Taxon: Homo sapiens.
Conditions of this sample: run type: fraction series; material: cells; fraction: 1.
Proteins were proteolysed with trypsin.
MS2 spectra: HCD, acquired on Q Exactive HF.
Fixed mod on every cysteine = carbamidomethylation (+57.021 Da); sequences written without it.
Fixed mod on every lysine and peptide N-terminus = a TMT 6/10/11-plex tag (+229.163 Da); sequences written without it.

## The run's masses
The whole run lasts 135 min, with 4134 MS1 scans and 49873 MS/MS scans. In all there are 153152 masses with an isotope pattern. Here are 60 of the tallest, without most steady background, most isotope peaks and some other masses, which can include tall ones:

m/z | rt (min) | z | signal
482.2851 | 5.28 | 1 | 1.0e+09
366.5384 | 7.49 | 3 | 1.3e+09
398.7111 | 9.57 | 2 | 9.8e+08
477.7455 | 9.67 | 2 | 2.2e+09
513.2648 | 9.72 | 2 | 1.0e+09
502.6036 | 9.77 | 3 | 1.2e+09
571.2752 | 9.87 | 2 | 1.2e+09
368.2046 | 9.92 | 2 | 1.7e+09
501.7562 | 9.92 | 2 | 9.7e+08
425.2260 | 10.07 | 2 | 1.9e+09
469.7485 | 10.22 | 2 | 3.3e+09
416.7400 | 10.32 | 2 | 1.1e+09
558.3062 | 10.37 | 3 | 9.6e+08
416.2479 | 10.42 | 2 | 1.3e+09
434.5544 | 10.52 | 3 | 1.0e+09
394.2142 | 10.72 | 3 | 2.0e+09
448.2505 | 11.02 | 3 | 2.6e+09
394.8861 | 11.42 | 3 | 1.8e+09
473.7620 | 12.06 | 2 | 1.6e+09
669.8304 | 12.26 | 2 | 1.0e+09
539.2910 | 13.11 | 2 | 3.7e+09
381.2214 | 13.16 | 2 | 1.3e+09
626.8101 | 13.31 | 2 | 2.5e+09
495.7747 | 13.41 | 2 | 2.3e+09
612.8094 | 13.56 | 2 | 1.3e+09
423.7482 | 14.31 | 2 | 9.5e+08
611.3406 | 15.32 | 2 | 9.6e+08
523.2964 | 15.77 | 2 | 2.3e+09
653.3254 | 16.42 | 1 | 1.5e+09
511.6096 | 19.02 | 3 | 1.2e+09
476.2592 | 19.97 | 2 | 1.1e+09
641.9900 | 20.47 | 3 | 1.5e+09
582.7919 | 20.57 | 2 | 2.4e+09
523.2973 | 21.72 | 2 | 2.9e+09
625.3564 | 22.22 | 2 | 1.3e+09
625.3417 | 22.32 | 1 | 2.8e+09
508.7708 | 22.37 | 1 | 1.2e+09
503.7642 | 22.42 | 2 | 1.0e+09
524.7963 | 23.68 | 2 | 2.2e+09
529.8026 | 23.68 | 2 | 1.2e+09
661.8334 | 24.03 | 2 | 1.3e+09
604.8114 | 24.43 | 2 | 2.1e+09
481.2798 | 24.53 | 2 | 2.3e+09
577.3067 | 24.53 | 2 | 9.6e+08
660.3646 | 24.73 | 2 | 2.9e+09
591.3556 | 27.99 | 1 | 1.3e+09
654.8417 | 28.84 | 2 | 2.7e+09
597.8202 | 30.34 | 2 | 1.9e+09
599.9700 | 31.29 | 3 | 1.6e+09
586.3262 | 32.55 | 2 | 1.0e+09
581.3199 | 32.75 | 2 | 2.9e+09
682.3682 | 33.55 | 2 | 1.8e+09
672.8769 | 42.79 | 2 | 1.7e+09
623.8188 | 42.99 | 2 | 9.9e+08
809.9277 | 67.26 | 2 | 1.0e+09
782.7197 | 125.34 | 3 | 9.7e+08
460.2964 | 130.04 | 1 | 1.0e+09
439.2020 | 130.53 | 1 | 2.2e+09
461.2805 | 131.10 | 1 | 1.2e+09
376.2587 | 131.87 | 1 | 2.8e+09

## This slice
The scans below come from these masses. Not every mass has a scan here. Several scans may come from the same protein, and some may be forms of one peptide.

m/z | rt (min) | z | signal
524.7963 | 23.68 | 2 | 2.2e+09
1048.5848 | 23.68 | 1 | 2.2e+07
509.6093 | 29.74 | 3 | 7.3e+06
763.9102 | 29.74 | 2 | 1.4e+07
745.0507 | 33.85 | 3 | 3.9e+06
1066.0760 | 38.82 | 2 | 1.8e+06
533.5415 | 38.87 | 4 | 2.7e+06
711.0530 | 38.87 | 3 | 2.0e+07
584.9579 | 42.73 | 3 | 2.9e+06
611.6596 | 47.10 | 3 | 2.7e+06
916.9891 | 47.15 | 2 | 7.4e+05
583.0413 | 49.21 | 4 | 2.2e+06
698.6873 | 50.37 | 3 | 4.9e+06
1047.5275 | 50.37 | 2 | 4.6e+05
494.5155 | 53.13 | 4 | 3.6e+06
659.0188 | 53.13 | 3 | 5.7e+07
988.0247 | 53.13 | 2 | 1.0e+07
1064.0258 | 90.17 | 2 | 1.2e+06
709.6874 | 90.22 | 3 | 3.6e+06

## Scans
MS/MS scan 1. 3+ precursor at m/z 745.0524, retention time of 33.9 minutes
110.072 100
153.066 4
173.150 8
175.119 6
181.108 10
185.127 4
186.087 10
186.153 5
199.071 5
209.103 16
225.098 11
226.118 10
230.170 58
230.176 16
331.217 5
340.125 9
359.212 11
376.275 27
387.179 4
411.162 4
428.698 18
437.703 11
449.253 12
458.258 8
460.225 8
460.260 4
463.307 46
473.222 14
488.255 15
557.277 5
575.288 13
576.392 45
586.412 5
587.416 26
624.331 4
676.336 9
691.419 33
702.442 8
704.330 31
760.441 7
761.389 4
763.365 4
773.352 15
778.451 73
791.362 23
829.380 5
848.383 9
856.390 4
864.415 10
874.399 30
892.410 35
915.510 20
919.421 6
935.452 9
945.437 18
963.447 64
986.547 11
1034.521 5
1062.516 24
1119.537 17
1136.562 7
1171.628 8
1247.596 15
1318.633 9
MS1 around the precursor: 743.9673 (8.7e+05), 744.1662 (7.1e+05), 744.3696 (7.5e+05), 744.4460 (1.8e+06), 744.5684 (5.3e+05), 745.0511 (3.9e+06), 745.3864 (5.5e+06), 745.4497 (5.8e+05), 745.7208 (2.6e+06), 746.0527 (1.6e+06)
Best hit: EESESTAVGQAHSDISK (prob. 99%)
From: A-kinase anchor protein 12 (AKAP12, Q02952)
Ion assignments: 376.275 is y1 +K; 463.307 is y2 +S; 576.392 is y3 +I; 691.419 is y4 +D; 778.451 is y5 +S; 915.510 is y6 +H; 458.258 is y6 2+; 986.547 is y7 +A; 1171.628 is y9 +GQ; 359.212 is b1 +E; 488.255 is b2 +E; 575.288 is b3 +S; 704.330 is b4 +E; 791.362 is b5 +S; 892.410 is b6 +T; 963.447 is b7 +A; 1062.516 is b8 +V; 1119.537 is b9 +G; 1247.596 is b10 +Q; 1318.633 is b11 +A; 829.380 is b14 2+ +HSD; 760.441 is y5-H2O; 449.253 is y6-H2O 2+; 557.277 is b3-H2O; 773.352 is b5-H2O; 874.399 is b6-H2O; 945.437 is b7-H2O; 331.217 is a1; 460.260 is a2; 676.336 is a4; 763.365 is a5; 864.415 is a6; 935.452 is a7; 1034.521 is a8; 181.108 is int(AH-CO); 186.087 is int(GQ); 209.103 is int(AH); 225.098 is int(HS); 340.125 is int(HSD); 411.162 is int(AHSD); 110.072 is Imm-H; 230.170 is whole tag

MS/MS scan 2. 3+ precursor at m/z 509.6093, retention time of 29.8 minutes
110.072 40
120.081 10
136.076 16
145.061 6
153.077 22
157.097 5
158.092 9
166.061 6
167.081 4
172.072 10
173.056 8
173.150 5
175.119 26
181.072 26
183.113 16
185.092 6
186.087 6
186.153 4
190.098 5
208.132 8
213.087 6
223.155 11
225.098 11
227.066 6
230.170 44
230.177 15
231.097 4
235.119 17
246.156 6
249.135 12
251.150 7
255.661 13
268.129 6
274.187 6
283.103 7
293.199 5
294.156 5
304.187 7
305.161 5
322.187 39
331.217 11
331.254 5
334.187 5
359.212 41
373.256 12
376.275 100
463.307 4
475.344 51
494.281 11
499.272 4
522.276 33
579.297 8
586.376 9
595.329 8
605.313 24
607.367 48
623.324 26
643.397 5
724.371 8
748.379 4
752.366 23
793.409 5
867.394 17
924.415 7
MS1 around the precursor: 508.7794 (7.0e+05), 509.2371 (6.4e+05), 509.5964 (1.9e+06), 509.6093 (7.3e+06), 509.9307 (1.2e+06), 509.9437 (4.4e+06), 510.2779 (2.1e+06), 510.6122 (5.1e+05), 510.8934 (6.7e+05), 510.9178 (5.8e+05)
Best hit: EYTEDGQVK (prob. 99%)
From: Transmembrane protein 43 (TMEM43, Q9BTV4)
Ion assignments: 376.275 is y1 +K; 475.344 is y2 +V; 359.212 is b1 +E; 522.276 is b2 +Y; 623.324 is b3 +T; 752.366 is b4 +E; 867.394 is b5 +D; 924.415 is b6 +G; 586.376 is y3-NH3; 643.397 is y4-NH3; 605.313 is b3-H2O; 331.217 is a1; 494.281 is a2; 595.329 is a3; 724.371 is a4; 145.061 is int(DG-CO); 158.092 is int(GQ-CO); 173.056 is int(DG); 186.087 is int(GQ); 213.087 is int(TE-H2O); 231.097 is int(TE); 136.076 is Imm-Y; 230.170 is whole tag

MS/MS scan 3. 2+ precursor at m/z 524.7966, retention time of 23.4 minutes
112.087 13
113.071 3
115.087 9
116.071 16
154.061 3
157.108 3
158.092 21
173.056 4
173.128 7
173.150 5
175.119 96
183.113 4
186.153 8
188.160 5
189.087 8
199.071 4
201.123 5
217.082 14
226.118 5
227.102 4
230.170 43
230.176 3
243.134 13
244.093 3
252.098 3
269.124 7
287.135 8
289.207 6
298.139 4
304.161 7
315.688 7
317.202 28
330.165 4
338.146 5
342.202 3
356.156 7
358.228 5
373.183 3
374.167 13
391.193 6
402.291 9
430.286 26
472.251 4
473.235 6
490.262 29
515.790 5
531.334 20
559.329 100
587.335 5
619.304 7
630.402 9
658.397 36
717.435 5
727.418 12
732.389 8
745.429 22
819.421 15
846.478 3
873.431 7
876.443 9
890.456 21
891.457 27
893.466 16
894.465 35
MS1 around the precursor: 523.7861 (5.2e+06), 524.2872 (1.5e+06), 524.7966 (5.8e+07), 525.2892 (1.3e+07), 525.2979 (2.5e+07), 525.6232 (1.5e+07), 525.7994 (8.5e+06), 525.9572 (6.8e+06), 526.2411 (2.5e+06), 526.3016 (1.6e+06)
Best hit: SLEVSER (prob. 95%) or SIEVSER (prob. 5%)
The I/L forms fit the peaks equally well.
From: cAMP-dependent protein kinase type II-alpha regulatory subunit (PRKAR2A, P13861) (or a close relative)
Ion assignments (first sequence): 175.119 is y1 +R; 304.161 is y2 +E; 391.193 is y3 +S; 490.262 is y4 +V; 619.304 is y5 +E; 732.389 is y6 +L; 317.202 is b1 +S; 430.286 is b2 +L; 559.329 is b3 +E; 658.397 is b4 +V; 745.429 is b5 +S; 157.108 is y1-H2O; 158.092 is y1-NH3; 287.135 is y2-NH3; 373.183 is y3-H2O; 374.167 is y3-NH3; 472.251 is y4-H2O; 473.235 is y4-NH3; 727.418 is b5-H2O; 289.207 is a1; 402.291 is a2; 531.334 is a3; 630.402 is a4; 717.435 is a5; 515.790 is prec-H2O 2+; 189.087 is int(SE-CO); 199.071 is int(SE-H2O); 217.082 is int(SE); 243.134 is int(LE); 342.202 is int(LEV); 112.087 is Imm-R-NH3; 230.170 is whole tag

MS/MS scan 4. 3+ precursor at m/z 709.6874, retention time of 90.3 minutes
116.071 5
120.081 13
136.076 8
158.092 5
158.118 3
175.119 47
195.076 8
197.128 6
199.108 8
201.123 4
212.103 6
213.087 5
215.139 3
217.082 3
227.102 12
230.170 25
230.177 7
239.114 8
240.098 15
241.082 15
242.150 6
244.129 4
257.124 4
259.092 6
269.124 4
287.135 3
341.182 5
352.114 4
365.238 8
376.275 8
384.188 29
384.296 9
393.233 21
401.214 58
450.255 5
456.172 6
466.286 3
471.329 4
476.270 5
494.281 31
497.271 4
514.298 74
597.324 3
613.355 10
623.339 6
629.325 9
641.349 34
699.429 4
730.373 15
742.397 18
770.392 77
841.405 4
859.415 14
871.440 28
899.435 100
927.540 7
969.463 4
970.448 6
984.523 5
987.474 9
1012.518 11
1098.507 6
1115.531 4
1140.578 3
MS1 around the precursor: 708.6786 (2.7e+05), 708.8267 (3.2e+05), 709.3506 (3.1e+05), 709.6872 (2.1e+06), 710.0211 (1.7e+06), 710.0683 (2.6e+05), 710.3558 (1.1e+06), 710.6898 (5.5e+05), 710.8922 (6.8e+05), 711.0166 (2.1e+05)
Best hit: YTFEEIQQETDIPER (prob. 99%)
From: Cullin-3 (CUL3, Q13618)
Ion assignments: 175.119 is y1 +R; 401.214 is y3 +PE; 514.298 is y4 +I; 629.325 is y5 +D; 730.373 is y6 +T; 859.415 is y7 +E; 987.474 is y8 +Q; 1115.531 is y9 +Q; 393.233 is b1 +Y; 494.281 is b2 +T; 641.349 is b3 +F; 770.392 is b4 +E; 899.435 is b5 +E; 1012.518 is b6 +I; 1140.578 is b7 +Q; 158.092 is y1-NH3; 287.135 is y2-NH3; 384.188 is y3-NH3; 497.271 is y4-NH3; 841.405 is y7-H2O; 969.463 is y8-H2O; 970.448 is y8-NH3; 1098.507 is y9-NH3; 476.270 is b2-H2O; 623.339 is b3-H2O; 365.238 is a1; 466.286 is a2; 613.355 is a3; 742.397 is a4; 871.440 is a5; 984.523 is a6; 199.108 is int(PE-CO); 217.082 is int(TD); 227.102 is int(PE); 241.082 is int(EE-H2O); 242.150 is int(IQ); 257.124 is int(QQ); 259.092 is int(EE); 120.081 is Imm-F; 136.076 is Imm-Y; 230.170 is whole tag

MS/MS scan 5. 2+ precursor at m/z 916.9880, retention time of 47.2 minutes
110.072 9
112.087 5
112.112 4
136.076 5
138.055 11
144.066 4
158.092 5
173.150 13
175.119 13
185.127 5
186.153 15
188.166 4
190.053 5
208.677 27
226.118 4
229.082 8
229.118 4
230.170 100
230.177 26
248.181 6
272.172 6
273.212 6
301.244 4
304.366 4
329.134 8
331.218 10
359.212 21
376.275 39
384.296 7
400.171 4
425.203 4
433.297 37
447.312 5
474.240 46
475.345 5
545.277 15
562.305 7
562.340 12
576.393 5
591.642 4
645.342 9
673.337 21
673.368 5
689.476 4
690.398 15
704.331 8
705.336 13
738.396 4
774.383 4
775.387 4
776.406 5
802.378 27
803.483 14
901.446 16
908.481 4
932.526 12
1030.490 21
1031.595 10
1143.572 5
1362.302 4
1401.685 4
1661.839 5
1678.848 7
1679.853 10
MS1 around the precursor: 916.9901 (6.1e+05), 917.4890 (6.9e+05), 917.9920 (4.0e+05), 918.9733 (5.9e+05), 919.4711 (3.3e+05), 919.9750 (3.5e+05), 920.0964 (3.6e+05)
Best hit: EDAQEVELQEGK (prob. 99%)
From: A-kinase anchor protein 12 (AKAP12, Q02952)
Ion assignments: 376.275 is y1 +K; 433.297 is y2 +G; 562.340 is y3 +E; 690.398 is y4 +Q; 803.483 is y5 +L; 932.526 is y6 +E; 1031.595 is y7 +V; 359.212 is b1 +E; 474.240 is b2 +D; 545.277 is b3 +A; 673.337 is b4 +Q; 802.378 is b5 +E; 901.446 is b6 +V; 1030.490 is b7 +E; 1143.572 is b8 +L; 673.368 is y4-NH3; 331.218 is a1; 645.342 is a4; 774.383 is a5; 908.481 is prec-NH3 2+; 229.118 is int(EV); 230.170 is whole tag

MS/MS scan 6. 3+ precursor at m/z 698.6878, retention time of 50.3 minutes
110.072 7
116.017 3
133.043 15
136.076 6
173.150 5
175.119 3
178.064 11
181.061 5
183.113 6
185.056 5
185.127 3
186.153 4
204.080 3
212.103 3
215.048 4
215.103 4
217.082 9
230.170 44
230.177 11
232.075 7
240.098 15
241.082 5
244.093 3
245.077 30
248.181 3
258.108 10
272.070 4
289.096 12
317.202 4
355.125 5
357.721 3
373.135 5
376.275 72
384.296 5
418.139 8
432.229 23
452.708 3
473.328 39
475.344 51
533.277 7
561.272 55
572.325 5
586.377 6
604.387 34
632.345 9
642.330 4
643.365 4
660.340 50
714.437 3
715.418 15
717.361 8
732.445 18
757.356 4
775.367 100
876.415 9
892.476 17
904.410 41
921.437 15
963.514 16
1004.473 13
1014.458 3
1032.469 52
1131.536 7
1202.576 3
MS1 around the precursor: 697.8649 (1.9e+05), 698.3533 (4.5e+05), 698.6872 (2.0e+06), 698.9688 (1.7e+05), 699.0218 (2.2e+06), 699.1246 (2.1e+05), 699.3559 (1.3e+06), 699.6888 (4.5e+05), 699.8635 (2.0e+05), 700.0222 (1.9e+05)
Best hit: SDEVDEQVACQEVK (prob. 99%)
From: A-kinase anchor protein 12 (AKAP12, Q02952)
Ion assignments: 376.275 is y1 +K; 475.344 is y2 +V; 604.387 is y3 +E; 732.445 is y4 +Q; 892.476 is y5 +C; 963.514 is y6 +A; 317.202 is b1 +S; 432.229 is b2 +D; 561.272 is b3 +E; 660.340 is b4 +V; 775.367 is b5 +D; 904.410 is b6 +E; 1032.469 is b7 +Q; 1131.536 is b8 +V; 1202.576 is b9 +A; 586.377 is y3-H2O; 714.437 is y4-H2O; 715.418 is y4-NH3; 357.721 is y4-H2O 2+; 642.330 is b4-H2O; 757.356 is b5-H2O; 1014.458 is b7-H2O; 533.277 is a3; 632.345 is a4; 876.415 is a6; 1004.473 is a7; 204.080 is int(AC-CO); 215.103 is int(VD); 217.082 is int(DE-CO); 232.075 is int(AC); 240.098 is int(EQ-H2O); 245.077 is int(DE); 258.108 is int(EQ); 289.096 is int(CQ); 355.125 is int(DEQ-H2O); 373.135 is int(DEQ); 418.139 is int(CQE); 133.043 is Imm-C(cam); 230.170 is whole tag

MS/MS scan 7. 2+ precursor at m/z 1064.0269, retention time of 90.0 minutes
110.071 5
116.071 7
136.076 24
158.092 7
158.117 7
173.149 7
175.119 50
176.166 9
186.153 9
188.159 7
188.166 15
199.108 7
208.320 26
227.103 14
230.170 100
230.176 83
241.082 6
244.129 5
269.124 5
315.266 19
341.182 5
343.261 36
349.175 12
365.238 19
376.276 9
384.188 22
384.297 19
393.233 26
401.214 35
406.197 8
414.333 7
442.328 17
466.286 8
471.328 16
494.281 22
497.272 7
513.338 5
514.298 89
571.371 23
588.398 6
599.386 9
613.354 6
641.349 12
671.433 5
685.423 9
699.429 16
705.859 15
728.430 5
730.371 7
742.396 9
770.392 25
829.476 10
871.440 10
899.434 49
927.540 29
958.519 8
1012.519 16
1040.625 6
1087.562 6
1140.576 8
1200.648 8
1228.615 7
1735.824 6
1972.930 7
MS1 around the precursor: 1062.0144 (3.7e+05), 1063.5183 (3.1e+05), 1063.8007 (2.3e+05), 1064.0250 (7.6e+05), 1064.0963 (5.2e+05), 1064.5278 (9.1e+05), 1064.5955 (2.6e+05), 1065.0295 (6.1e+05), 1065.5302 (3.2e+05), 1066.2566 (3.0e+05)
The same neutral mass as scan 4, at another charge and at about the same time. The peaks in common include scan 4's b4, b5, b6, b7, y1, y3, y4 and y6.
Best hit: YTFEEIQQETDIPER (prob. 99%)
From: Cullin-3 (CUL3, Q13618)
Ion assignments: 175.119 is y1 +R; 401.214 is y3 +PE; 514.298 is y4 +I; 730.371 is y6 +TD; 1228.615 is y10; 393.233 is b1 +Y; 494.281 is b2 +T; 641.349 is b3 +F; 770.392 is b4 +E; 899.434 is b5 +E; 1012.519 is b6 +I; 1140.576 is b7 +Q; 158.092 is y1-NH3; 384.188 is y3-NH3; 497.272 is y4-NH3; 365.238 is a1; 466.286 is a2; 613.354 is a3; 742.396 is a4; 871.440 is a5; 199.108 is int(PE-CO); 227.103 is int(PE); 136.076 is Imm-Y; 230.170 is whole tag

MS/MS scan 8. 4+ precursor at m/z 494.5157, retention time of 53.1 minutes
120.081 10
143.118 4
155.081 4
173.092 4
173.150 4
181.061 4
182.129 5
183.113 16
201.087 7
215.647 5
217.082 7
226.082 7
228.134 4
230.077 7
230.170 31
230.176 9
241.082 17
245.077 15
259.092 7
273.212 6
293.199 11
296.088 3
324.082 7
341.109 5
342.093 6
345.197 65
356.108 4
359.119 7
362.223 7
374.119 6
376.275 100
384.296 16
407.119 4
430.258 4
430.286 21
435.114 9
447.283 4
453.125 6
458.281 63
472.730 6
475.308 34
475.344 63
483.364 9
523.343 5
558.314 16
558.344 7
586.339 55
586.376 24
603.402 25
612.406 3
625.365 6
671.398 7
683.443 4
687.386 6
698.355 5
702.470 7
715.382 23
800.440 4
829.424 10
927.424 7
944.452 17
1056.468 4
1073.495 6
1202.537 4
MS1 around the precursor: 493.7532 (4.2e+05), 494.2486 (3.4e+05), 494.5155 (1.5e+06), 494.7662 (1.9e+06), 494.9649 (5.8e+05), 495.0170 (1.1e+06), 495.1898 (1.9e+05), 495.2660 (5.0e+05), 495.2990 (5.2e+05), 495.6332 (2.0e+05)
Best hit: DIQENDEEAVQVK (prob. 99%)
From: 26S proteasome non-ATPase regulatory subunit 11 (PSMD11, O00231)
Ion assignments: 376.275 is y1 +K; 475.344 is y2 +V; 603.402 is y3 +Q; 702.470 is y4 +V; 345.197 is b1 +D; 458.281 is b2 +I; 586.339 is b3 +Q; 715.382 is b4 +E; 829.424 is b5 +N; 944.452 is b6 +D; 1073.495 is b7 +E; 1202.537 is b8 +E; 586.376 is y3-NH3; 698.355 is b4-NH3; 927.424 is b6-NH3; 1056.468 is b7-NH3; 430.286 is a2; 558.344 is a3; 687.386 is a4; 173.092 is int(EA-CO); 201.087 is int(EA); 217.082 is int(DE-CO); 228.134 is int(VQ); 230.077 is int(ND); 241.082 is int(EE-H2O); 245.077 is int(DE); 259.092 is int(EE); 341.109 is int(END-H2O); 356.108 is int(DEE-H2O); 359.119 is int(END); 374.119 is int(DEE); 230.170 is whole tag

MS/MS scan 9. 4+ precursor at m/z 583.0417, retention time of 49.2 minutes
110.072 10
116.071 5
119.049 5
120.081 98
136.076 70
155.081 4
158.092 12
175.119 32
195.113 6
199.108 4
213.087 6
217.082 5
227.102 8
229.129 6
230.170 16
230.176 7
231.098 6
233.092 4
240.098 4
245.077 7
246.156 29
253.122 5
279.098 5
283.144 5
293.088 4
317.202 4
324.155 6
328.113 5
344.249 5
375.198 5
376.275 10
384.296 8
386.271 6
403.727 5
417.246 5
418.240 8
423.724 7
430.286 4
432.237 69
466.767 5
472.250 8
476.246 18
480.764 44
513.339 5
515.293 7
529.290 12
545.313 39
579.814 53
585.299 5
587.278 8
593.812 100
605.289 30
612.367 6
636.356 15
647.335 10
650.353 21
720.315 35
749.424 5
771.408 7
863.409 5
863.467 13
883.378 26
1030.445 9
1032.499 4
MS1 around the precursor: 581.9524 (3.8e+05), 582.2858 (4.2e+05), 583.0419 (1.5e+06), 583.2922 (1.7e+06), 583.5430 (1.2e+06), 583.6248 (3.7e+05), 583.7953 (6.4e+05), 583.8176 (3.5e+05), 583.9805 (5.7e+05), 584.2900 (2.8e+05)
Best hit: RPEHGGPPELFYDETEAR (prob. 99%)
From: 18S rRNA (guanine-N(7))-methyltransferase (BUD23, O43709)
Ion assignments: 175.119 is y1 +R; 246.156 is y2 +A; 375.198 is y3 +E; 476.246 is y4 +T; 605.289 is y5 +E; 720.315 is y6 +D; 883.378 is y7 +Y; 1030.445 is y8 +F; 386.271 is b1 +R; 612.367 is b3 +PE; 749.424 is b4 +H; 403.727 is b5 2+ +G; 863.467 is b6 +G; 432.237 is b6 2+; 480.764 is b7 2+ +P; 529.290 is b8 2+ +P; 593.812 is b9 2+ +E; 650.353 is b10 2+ +L; 158.092 is y1-NH3; 229.129 is y2-NH3; 587.278 is y5-H2O; 423.724 is b6-NH3 2+; 472.250 is b7-NH3 2+; 585.299 is b9-NH3 2+; 155.081 is int(GP); 195.113 is int(PP); 199.108 is int(PE-CO); 213.087 is int(ET-H2O); 217.082 is int(DE-CO); 227.102 is int(PE); 231.098 is int(ET); 245.077 is int(DE); 279.098 is int(YD); 324.155 is int(PPE); 110.072 is Imm-H; 120.081 is Imm-F; 136.076 is Imm-Y; 230.170 is whole tag

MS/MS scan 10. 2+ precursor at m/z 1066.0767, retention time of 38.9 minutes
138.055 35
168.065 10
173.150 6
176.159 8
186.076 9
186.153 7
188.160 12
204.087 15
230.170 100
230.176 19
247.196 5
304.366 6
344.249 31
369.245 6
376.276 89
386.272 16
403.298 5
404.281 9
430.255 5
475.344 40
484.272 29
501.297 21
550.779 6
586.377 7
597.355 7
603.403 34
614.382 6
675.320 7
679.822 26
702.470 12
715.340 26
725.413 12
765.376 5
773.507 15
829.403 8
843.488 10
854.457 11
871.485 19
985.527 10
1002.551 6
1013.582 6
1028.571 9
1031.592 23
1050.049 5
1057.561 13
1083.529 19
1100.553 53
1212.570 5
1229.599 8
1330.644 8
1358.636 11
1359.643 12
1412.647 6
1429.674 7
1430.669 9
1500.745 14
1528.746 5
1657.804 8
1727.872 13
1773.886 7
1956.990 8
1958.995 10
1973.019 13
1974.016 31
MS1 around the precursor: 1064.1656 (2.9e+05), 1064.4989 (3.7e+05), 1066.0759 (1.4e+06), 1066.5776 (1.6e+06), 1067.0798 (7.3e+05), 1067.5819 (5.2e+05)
Against scan 8, this peptide measures about 156.11 Da heavier. Shared peaks include scan 8's y1, y2, y3 and y4. Shifted by that mass: scan 8's b1 to 501.297 (b2 here), b2 to 614.382 (b3 here), b4 to 871.485 (b5 here), b5 to 985.527 (b6 here), b6 to 1100.553 (b7 here).
Best hit: RDIQENDEEAVQVK (prob. 99%)
From: 26S proteasome non-ATPase regulatory subunit 11 (PSMD11, O00231)
Ion assignments: 376.276 is y1 +K; 475.344 is y2 +V; 603.403 is y3 +Q; 702.470 is y4 +V; 773.507 is y5 +A; 1031.592 is y7 +EE; 386.272 is b1 +R; 501.297 is b2 +D; 614.382 is b3 +I; 871.485 is b5 +QE; 985.527 is b6 +N; 1100.553 is b7 +D; 550.779 is b7 2+; 1229.599 is b8 +E; 1358.636 is b9 +E; 679.822 is b9 2+; 1429.674 is b10 +A; 715.340 is b10 2+; 1528.746 is b11 +V; 1013.582 is y7-H2O; 1500.745 is y11-NH3; 1727.872 is y13-H2O; 484.272 is b2-NH3; 597.355 is b3-NH3; 725.413 is b4-NH3; 854.457 is b5-NH3; 1083.529 is b7-NH3; 1212.570 is b8-NH3; 1412.647 is b10-NH3; 843.488 is a5; 1330.644 is a9; 1057.561 is prec-NH3 2+; 230.170 is whole tag; 1359.643 is b9 isotope; 1430.669 is b10 isotope

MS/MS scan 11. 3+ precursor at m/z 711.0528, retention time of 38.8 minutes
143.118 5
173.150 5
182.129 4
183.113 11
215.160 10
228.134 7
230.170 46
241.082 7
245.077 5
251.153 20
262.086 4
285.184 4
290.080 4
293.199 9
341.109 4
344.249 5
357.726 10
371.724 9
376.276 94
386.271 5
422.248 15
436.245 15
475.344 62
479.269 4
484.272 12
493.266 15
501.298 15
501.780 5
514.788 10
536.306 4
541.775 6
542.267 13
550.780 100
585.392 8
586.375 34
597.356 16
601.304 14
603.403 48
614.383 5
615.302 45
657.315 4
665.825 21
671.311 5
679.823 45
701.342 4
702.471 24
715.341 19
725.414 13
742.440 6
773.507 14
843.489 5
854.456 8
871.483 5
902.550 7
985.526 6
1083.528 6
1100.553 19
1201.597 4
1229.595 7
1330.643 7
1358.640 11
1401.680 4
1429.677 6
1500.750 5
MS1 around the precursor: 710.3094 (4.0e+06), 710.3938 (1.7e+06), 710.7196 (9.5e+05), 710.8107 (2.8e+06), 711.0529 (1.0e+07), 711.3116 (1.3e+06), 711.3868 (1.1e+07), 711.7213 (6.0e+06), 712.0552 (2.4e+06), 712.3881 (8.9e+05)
The same neutral mass as scan 10, at another charge and at about the same time. Shared peaks include scan 10's b9 2+, b10, b10 2+, y1, y2, y3, y4 and y5.
Best hit: RDIQENDEEAVQVK (prob. 99%)
From: 26S proteasome non-ATPase regulatory subunit 11 (PSMD11, O00231)
Ion assignments: 376.276 is y1 +K; 475.344 is y2 +V; 603.403 is y3 +Q; 702.471 is y4 +V; 773.507 is y5 +A; 902.550 is y6 +E; 386.271 is b1 +R; 501.298 is b2 +D; 251.153 is b2 2+; 614.383 is b3 +I; 742.440 is b4 +Q; 371.724 is b4 2+; 871.483 is b5 +E; 436.245 is b5 2+; 985.526 is b6 +N; 493.266 is b6 2+; 1100.553 is b7 +D; 550.780 is b7 2+; 1229.595 is b8 +E; 615.302 is b8 2+; 1358.640 is b9 +E; 679.823 is b9 2+; 1429.677 is b10 +A; 715.341 is b10 2+; 585.392 is y3-H2O; 586.375 is y3-NH3; 1500.750 is y11-NH3; 484.272 is b2-NH3; 597.356 is b3-NH3; 725.414 is b4-NH3; 854.456 is b5-NH3; 1083.528 is b7-NH3; 541.775 is b7-H2O 2+; 542.267 is b7-NH3 2+; 671.311 is b9-NH3 2+; 843.489 is a5; 1201.597 is a8; 1330.643 is a9; 1401.680 is a10; 228.134 is int(VQ); 245.077 is int(DE); 230.170 is whole tag

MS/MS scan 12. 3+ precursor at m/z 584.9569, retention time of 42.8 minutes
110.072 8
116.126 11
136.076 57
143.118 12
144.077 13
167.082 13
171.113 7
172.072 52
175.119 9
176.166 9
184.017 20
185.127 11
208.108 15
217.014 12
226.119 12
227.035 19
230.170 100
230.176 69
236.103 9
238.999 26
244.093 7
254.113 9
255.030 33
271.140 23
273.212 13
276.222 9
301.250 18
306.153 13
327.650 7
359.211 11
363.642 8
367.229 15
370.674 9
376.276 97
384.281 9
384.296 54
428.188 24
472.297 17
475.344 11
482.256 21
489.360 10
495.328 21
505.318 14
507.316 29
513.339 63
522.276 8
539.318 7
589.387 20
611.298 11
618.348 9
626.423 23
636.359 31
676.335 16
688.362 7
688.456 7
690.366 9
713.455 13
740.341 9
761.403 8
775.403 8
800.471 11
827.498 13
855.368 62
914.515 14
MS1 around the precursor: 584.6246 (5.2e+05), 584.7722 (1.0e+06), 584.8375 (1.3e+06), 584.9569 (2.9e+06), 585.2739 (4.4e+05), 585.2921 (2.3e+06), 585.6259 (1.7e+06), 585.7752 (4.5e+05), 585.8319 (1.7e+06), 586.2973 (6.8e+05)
Best hit: HDEEDYVEMK (prob. 99%)
From: Sin3 histone deacetylase corepressor complex component SDS3 (SUDS3, Q9H7L9)
Ion assignments: 376.276 is y1 +K; 507.316 is y2 +M; 636.359 is y3 +E; 367.229 is b1 +H; 482.256 is b2 +D; 611.298 is b3 +E; 306.153 is b3 2+; 740.341 is b4 +E; 370.674 is b4 2+; 855.368 is b5 +D; 428.188 is b5 2+; 618.348 is y3-H2O; 359.211 is y4-H2O 2+; 110.072 is Imm-H; 136.076 is Imm-Y; 230.170 is whole tag

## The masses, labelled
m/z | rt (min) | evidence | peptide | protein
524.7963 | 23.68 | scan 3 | SLEVSER | PRKAR2A (or a close relative)
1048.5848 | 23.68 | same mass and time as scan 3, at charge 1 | SLEVSER | PRKAR2A (or a close relative)
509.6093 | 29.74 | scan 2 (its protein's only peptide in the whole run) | EYTEDGQVK | TMEM43 (rests on one peptide)
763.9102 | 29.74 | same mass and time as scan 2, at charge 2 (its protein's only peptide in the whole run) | EYTEDGQVK | TMEM43 (rests on one peptide)
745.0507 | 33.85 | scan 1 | EESESTAVGQAHSDISK | AKAP12
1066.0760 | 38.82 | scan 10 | RDIQENDEEAVQVK | PSMD11
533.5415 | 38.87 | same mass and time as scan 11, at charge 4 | RDIQENDEEAVQVK | PSMD11
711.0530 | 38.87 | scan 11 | RDIQENDEEAVQVK | PSMD11
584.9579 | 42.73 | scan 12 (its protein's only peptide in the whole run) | HDEEDYVEMK | SUDS3 (rests on one peptide)
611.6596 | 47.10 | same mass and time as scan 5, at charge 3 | EDAQEVELQEGK | AKAP12
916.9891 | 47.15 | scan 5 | EDAQEVELQEGK | AKAP12
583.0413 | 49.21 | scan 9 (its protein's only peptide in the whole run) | RPEHGGPPELFYDETEAR | BUD23 (rests on one peptide)
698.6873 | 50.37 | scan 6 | SDEVDEQVACQEVK | AKAP12
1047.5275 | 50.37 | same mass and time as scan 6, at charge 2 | SDEVDEQVACQEVK | AKAP12
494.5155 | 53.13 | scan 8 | DIQENDEEAVQVK | PSMD11
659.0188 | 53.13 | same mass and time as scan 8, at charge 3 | DIQENDEEAVQVK | PSMD11
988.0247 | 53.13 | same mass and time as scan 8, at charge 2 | DIQENDEEAVQVK | PSMD11
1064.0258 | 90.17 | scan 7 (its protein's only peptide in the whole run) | YTFEEIQQETDIPER | CUL3 (rests on one peptide)
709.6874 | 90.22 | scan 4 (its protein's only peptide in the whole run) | YTFEEIQQETDIPER | CUL3 (rests on one peptide)

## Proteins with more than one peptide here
- Scans 1, 5 and 6: 3 peptides of A-kinase anchor protein 12 (AKAP12, Q02952). These scans cover residues 1512-1525, 1616-1632 and 1739-1750 of its 1782 residues.
- Scans 8, 10 and 11: 2 peptides of 26S proteasome non-ATPase regulatory subunit 11 (PSMD11, O00231). These scans cover residues 33-46 of its 422 residues.